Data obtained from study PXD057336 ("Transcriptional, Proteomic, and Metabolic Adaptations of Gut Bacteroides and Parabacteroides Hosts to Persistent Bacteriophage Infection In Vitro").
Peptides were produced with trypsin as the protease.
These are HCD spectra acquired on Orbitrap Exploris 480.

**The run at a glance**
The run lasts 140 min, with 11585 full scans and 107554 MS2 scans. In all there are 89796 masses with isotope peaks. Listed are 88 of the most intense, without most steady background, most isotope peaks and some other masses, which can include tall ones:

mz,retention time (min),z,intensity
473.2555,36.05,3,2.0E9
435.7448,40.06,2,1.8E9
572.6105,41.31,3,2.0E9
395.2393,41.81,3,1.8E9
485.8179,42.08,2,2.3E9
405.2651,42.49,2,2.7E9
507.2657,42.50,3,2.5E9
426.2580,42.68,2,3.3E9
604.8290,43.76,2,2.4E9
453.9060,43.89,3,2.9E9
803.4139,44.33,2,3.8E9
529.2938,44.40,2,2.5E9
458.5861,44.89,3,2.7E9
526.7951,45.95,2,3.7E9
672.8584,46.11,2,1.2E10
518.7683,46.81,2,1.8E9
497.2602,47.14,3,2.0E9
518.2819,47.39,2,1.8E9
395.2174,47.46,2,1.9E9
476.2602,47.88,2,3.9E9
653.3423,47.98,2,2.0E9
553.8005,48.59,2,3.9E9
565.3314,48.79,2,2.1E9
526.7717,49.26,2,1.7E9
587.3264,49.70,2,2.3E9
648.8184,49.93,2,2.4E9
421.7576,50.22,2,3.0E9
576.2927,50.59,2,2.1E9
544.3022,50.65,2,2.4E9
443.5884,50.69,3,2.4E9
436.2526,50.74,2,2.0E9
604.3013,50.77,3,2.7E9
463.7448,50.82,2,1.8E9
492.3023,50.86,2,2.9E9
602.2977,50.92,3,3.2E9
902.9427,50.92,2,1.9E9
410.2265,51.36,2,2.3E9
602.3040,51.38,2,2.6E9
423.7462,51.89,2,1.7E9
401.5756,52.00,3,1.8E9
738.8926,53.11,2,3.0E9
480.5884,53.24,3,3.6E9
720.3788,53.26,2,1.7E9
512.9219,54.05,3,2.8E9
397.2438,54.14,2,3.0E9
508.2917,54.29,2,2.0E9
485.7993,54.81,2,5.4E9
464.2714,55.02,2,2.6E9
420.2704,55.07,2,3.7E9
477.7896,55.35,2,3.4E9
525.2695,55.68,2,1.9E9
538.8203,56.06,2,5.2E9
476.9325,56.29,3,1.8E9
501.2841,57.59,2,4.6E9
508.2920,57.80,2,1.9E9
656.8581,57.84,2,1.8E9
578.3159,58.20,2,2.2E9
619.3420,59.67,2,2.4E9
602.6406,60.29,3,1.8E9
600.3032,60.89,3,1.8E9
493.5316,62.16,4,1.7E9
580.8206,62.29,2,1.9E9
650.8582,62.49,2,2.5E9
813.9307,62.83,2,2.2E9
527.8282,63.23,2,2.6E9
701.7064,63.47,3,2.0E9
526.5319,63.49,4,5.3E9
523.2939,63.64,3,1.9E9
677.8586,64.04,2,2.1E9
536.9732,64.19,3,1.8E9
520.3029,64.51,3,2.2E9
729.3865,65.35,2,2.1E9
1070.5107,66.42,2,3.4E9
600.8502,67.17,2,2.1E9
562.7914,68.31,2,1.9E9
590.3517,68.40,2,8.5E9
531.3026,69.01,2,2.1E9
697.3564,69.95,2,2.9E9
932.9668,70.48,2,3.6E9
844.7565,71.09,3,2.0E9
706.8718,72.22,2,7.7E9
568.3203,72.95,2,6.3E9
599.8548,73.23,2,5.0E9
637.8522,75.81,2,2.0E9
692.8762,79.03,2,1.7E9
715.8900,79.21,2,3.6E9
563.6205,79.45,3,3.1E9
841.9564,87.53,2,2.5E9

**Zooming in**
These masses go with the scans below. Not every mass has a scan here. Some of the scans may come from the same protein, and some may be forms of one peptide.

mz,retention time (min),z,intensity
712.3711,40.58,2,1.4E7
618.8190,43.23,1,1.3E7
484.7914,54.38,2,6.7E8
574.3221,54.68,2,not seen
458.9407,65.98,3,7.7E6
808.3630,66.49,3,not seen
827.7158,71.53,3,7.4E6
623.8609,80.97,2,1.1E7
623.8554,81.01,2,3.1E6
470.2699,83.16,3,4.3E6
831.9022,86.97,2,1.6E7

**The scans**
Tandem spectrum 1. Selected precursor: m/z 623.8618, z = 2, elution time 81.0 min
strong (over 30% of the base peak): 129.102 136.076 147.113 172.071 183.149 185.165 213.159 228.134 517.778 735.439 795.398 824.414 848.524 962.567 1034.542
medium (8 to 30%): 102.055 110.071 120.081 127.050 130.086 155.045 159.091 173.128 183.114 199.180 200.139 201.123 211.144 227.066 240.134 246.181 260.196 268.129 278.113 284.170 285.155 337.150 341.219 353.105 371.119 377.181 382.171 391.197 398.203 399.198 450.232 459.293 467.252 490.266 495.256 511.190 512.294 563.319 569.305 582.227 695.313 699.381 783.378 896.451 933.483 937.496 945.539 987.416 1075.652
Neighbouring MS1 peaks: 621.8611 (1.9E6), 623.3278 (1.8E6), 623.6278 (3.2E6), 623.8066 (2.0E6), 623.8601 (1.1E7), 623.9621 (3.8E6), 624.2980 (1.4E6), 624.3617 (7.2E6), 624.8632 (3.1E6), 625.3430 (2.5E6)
Interpretation: GNLNLLYNVVK
P(correct): 99%
Peaks accounted for:
y1-H2O 129.102
y1-NH3 130.086
imm(Y) 136.076
y1 147.113
b2-NH3 155.045
b2 172.071
y2 246.181
b3-NH3 268.129
b3 285.155
int. LNL 341.219
int. YNV 377.181
b4-NH3 382.171
int. LYN 391.197
b4 399.198
y4 459.293
int. LYNV 490.266
b5-NH3 495.256
y6 735.439
y7 848.524
y8-NH3 945.539
y8 962.567
y9 1075.652

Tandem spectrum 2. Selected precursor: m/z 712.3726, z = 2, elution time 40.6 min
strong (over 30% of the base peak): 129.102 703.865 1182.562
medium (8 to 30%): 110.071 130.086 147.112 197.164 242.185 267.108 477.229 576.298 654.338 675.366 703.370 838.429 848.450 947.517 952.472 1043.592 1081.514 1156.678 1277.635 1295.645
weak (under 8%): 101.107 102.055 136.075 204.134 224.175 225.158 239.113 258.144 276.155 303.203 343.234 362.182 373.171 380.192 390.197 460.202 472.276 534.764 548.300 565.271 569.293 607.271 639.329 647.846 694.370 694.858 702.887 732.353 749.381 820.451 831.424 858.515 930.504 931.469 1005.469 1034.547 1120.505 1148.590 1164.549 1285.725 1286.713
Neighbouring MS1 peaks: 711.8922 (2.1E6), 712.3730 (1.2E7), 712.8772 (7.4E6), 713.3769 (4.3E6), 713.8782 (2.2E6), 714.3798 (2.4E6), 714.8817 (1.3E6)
Interpretation: KLTENYVVSNEK
P(correct): 99%
Peaks accounted for:
a1 101.107
imm(E) 102.055
y1-H2O 129.102
y1-NH3 130.086
imm(Y) 136.075
y1 147.112
b2-H2O 224.175
b2-NH3 225.158
b2 242.185
y2-H2O 258.144
y2 276.155
b3 343.234
y3-NH3 373.171
y3 390.197
y4-NH3 460.202
b4 472.276
y4 477.229
b5-NH3 569.293
y5 576.298
y6 675.366
prec-H2O++ 703.370
prec-NH3++ 703.865
b6-NH3 732.353
b6 749.381
a7 820.451
b7-NH3 831.424
y7 838.429
b7 848.450
b8 947.517
y8 952.472
b9 1034.547
y9 1081.514
b10 1148.590
y10-H2O 1164.549
y10 1182.562
b11 1277.635
y11 1295.645
Likely also present: HEIGQSAVNALRK (2+), giving b2 267.108, b3 380.192, b5 565.271, y8 858.515, y10 1043.592, y11 1156.678, y12 1285.725

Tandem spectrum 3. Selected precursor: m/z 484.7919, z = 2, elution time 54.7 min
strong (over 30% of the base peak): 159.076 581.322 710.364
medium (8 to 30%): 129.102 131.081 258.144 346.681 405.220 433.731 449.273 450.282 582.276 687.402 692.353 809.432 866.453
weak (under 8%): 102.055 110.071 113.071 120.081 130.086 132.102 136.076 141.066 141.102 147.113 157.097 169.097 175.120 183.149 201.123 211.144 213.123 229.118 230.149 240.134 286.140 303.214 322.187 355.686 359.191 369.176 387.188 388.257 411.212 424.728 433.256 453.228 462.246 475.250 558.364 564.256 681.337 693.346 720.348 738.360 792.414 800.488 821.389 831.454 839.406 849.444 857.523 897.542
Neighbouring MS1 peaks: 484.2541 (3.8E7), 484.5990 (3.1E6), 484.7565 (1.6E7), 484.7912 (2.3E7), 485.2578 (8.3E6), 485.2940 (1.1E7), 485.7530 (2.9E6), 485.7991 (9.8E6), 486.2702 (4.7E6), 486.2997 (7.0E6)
Interpretation: ALPADLAGLK
P(correct): 55%
Other contenders: APLADLAGLK - 35%
The order of two neighbouring residues is in doubt.
Fragments explained for the leading candidate:
y1-H2O 129.102
y1-NH3 130.086
y1 147.113
y4 388.257
y9++ 449.273
b6 581.322
y7 687.402
y9 897.542

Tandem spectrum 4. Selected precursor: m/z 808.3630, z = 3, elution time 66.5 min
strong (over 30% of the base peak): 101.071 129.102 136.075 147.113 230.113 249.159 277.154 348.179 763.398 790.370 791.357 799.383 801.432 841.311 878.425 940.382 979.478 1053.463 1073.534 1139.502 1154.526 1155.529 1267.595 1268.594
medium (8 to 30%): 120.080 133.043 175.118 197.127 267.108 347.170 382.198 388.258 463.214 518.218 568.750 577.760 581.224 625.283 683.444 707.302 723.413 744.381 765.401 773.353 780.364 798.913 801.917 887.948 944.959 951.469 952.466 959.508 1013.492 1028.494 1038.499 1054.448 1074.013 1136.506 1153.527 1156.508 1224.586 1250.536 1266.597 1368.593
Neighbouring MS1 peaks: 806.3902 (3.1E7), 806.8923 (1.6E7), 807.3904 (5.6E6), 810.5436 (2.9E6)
Interpretation: ANEHEMEVLTQC[Carbamidomethyl]TDPYDAAVK picked at isotope +2
P(correct): 99%
Peaks accounted for:
imm(Q) 101.071
y1-H2O 129.102
imm(C(cam)) 133.043
imm(Y) 136.075
y1 147.113
y7++ 382.198
y4 388.258
b10-H2O++ 568.750
b10++ 577.760
b5 581.224
y11-H2O++ 625.283
y7 763.398
b7 841.311
y8 878.425
b8 940.382
y9 979.478
b9 1053.463
b10-H2O 1136.506
y10 1139.502
b10 1154.526
b10 iso1 1155.529
y11-NH3 1250.536
y12 1368.593

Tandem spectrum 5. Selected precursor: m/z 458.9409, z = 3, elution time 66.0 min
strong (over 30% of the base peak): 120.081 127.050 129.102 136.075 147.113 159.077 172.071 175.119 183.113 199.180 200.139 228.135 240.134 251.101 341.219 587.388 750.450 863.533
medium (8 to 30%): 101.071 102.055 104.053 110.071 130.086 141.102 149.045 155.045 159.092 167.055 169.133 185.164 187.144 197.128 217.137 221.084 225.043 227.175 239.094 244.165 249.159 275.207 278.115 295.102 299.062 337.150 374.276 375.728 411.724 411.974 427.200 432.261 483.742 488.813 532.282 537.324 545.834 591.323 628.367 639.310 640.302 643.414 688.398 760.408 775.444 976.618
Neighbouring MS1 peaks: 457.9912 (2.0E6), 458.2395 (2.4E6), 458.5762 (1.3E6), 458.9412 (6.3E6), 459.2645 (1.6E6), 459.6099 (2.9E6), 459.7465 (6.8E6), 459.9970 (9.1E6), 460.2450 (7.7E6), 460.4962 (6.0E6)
Relative to scan 1, this peptide measures about 128.09 Da heavier. The peaks in common include scan 1's b2 and y1. Moved by the same mass: scan 1's y2 to 374.276 (y3 here), y4 to 587.388 (y5 here), y6 to 863.533 (y7 here), y7 to 976.618 (y8 here).
Interpretation: GNLNLLYNVVKK
P(correct): 99%
Peaks accounted for:
y1-H2O 129.102
y1-NH3 130.086
imm(Y) 136.075
y1 147.113
b2-NH3 155.045
b2 172.071
y2 275.207
int. LNL 341.219
y3 374.276
y6++ 375.728
y8++ 488.813
y9-NH3++ 537.324
y9++ 545.834
y5 587.388
y6 750.450
y7 863.533
y8 976.618

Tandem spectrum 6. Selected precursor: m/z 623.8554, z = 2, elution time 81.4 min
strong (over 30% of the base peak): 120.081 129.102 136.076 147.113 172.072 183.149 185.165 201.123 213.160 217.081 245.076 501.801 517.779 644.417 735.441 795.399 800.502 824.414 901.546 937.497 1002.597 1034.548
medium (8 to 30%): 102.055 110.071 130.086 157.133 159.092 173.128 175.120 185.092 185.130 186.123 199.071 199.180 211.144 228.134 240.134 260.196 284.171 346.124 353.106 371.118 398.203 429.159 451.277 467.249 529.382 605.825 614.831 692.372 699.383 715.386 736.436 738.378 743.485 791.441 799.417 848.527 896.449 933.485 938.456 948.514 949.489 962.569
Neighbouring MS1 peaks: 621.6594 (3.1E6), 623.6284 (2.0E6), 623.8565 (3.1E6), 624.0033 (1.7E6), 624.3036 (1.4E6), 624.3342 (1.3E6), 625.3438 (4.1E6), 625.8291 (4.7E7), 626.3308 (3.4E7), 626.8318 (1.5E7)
The same precursor as scan 1 and at about the same time. Recurring here: that scan's b2, y1, y6, y7 and y8.
Interpretation: GNLNLLYNVVK
P(correct): 85%
Other contenders: LVPLSESNIFK - 10%
More than one peptide fits the precursor and some of the fragments.
Fragments explained for the leading candidate:
y1-H2O 129.102
y1-NH3 130.086
imm(Y) 136.076
y1 147.113
b2 172.072
y6 735.441
y7 848.527
y8 962.569

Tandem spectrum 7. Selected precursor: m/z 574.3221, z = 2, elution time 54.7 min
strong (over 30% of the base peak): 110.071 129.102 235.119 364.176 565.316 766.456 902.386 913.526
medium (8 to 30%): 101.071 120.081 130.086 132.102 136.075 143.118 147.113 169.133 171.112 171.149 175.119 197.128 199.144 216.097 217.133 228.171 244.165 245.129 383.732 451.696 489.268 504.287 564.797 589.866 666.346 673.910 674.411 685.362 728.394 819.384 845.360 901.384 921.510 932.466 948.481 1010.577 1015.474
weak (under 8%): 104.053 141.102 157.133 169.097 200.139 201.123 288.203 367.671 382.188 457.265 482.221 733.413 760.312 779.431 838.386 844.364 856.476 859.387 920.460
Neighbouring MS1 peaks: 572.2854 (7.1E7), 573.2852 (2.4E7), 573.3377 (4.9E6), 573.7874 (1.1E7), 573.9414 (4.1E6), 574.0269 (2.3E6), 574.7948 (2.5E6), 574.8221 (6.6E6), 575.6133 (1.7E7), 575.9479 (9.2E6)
Interpretation: HPFPGPGLAVR
P(correct): 35%
Other contenders: HPFPGPGLGIR - 25%
More than one peptide fits the precursor and some of the fragments.
Fragments explained for the leading candidate:
imm(H) 110.071
imm(F) 120.081
int. GL-CO 143.118
int. GL 171.112
y1 175.119
int. PF-CO 217.133
b2 235.119
int. PF 245.129
b3-H2O 364.176
b3 382.188
y8++ 383.732
y9++ 457.265
prec-H2O++ 565.316
y8 766.456
y9 913.526
y10 1010.577

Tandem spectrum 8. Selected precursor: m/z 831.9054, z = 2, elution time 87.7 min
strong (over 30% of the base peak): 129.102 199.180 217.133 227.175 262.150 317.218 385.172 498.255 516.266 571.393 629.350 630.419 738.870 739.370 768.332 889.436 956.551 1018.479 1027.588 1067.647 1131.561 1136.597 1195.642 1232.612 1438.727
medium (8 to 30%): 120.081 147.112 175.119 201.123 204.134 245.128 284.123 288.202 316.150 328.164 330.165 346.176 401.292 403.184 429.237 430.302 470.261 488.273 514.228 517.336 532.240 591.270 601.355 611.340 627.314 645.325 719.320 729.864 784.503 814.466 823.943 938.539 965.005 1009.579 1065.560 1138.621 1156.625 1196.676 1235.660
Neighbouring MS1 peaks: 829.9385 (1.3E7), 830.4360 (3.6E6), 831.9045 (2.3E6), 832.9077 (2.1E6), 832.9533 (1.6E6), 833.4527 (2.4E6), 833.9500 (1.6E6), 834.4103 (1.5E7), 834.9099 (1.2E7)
Interpretation: ADPFTIEGLQDVDSR
P(correct): 99%
Peaks accounted for:
imm(F) 120.081
y1 175.119
y2 262.150
b3 284.123
int. PFT-H2O 328.164
int. PFT 346.176
b5-H2O 514.228
b5 532.240
y5 591.270
b6-H2O 627.314
b6 645.325
y13-H2O++ 729.864
y13++ 738.870
y13++ iso1 739.370
y8 889.436
y9 1018.479
y10 1131.561
y11 1232.612

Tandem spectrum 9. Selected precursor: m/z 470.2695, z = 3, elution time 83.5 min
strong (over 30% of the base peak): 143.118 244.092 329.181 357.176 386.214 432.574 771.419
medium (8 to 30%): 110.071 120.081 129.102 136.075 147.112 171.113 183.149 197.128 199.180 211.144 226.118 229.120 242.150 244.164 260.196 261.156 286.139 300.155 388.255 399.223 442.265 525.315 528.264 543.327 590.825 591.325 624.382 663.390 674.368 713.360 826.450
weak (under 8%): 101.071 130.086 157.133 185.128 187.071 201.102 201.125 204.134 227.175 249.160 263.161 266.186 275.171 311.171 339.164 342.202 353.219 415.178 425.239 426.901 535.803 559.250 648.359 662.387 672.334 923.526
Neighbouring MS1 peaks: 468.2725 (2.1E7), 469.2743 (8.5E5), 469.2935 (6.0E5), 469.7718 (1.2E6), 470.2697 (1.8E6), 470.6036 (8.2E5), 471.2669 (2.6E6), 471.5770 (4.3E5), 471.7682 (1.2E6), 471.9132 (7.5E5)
Interpretation: LPQFDAIVHLAGK
P(correct): 99%
Peaks accounted for:
imm(Q) 101.071
imm(H) 110.071
imm(F) 120.081
y1-H2O 129.102
y1-NH3 130.086
y1 147.112
a2 183.149
y2 204.134
b2 211.144
y5++ 263.161
y3 275.171
y4 388.255
y12+++ 432.574
y5 525.315
y10++ 535.803
y11-H2O++ 590.825
y11-NH3++ 591.325
y6 624.382
y12++ 648.359
b6 672.334
y9 923.526

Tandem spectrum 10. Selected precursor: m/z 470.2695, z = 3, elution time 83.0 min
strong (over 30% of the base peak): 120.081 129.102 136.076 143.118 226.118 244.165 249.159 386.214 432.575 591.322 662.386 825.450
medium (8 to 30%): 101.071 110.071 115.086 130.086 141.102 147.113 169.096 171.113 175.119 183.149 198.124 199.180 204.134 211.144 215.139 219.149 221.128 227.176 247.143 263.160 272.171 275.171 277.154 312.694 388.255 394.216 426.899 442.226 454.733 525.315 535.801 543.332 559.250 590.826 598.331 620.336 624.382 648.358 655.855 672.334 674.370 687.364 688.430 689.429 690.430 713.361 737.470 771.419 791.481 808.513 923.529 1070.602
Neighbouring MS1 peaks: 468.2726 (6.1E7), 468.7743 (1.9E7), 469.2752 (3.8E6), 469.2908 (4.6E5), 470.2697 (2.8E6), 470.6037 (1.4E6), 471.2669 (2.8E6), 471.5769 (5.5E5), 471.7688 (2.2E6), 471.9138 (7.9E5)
Same precursor as scan 9 and at about the same time. The peaks in common include that scan's y4, y5, y5++, y6, y9, y10++, y12++ and y12+++.
Interpretation: LPQFDAIVHLAGK
P(correct): 99%
Peaks accounted for:
imm(Q) 101.071
imm(H) 110.071
imm(F) 120.081
y1-H2O 129.102
y1-NH3 130.086
y1 147.113
a2 183.149
y2 204.134
b2 211.144
y5++ 263.160
y3 275.171
y6++ 312.694
y4 388.255
y12+++ 432.575
y5 525.315
y10++ 535.801
int. PQFDA 559.250
y11-H2O++ 590.826
y11-NH3++ 591.322
y6 624.382
y12++ 648.358
b6 672.334
y7 737.470
y8-NH3 791.481
y9 923.529
y10 1070.602

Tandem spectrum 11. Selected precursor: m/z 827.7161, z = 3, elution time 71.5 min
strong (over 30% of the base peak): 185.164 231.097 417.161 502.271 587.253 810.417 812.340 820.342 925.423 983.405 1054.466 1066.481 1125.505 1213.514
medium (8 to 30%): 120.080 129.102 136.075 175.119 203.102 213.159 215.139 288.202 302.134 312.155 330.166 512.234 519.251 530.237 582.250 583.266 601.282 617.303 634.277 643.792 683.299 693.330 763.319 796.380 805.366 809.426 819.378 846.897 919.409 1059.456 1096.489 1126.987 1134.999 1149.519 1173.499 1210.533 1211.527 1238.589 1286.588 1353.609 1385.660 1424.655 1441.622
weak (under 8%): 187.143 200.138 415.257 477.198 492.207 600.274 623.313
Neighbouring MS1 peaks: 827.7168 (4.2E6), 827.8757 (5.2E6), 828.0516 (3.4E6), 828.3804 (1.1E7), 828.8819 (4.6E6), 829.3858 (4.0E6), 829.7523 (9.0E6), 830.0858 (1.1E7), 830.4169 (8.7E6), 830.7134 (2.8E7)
Interpretation: VLPSTHSIC[Carbamidomethyl]FENIYGEDTNER
P(correct): 90%
Peaks accounted for:
imm(F) 120.080
imm(Y) 136.075
y1 175.119
a2 185.164
b2 213.159
y8++ 492.207
y4 519.251
int. PSTHSI 623.313
y5 634.277
b12++ 693.330
y6 763.319
y7 820.342
y8 983.405
y9 1096.489
y19++ 1134.999
y10 1210.533
y10 iso1 1211.527
b12 1385.660
Likely also present: TEADIAELETYEDR (2+), giving b2 231.097, b3 302.134, b4 417.161, y4 582.250, b6 601.282, y5 683.299, y6 812.340, y7 925.423, y8 1054.466, y9 1125.505, y10 1238.589, y11 1353.609, y12 1424.655

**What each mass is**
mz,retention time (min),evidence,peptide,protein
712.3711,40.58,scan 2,KLTENYVVSNEK,NAD-dependent epimerase/dehydratase family protein (A0A412XRL9)
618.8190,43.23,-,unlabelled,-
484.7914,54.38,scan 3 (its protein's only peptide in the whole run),ALPADLAGLK (uncertain),"Fimbrillin family protein (A0AAI9WGI2), if the peptide is right (rests on one peptide)"
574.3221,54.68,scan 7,HPFPGPGLAVR (only a guess),-
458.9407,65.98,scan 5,GNLNLLYNVVKK,NAD-dependent epimerase/dehydratase family protein (A0A412XRL9)
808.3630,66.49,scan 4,ANEHEMEVLTQC[Carbamidomethyl]TDPYDAAVK picked at isotope +2,Fructoselysine 6-kinase (A0A6N2VH28)
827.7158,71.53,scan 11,VLPSTHSIC[Carbamidomethyl]FENIYGEDTNER,Fructoselysine 6-kinase (A0A6N2VH28)
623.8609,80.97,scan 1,GNLNLLYNVVK,NAD-dependent epimerase/dehydratase family protein (A0A412XRL9)
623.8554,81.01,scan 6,GNLNLLYNVVK,NAD-dependent epimerase/dehydratase family protein (A0A412XRL9)
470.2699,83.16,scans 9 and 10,LPQFDAIVHLAGK,NAD-dependent epimerase/dehydratase family protein (A0A412XRL9)
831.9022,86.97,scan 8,ADPFTIEGLQDVDSR,Fructoselysine 6-kinase (A0A6N2VH28)

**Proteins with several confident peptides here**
- Scans 1, 2, 5, 6, 9 and 10: 4 peptides of NAD-dependent epimerase/dehydratase family protein (DWW10_23730, A0A412XRL9, Bacteroides intestinalis). These scans cover residues 58-70, 192-203 and 297-308 of its 339 residues.
- Scans 4, 8 and 11: 3 peptides of Fructoselysine 6-kinase (BILFYP9_02622, A0A6N2VH28, Bacteroides intestinalis). These scans cover residues 81-101, 109-123 and 185-205 of its 308 residues.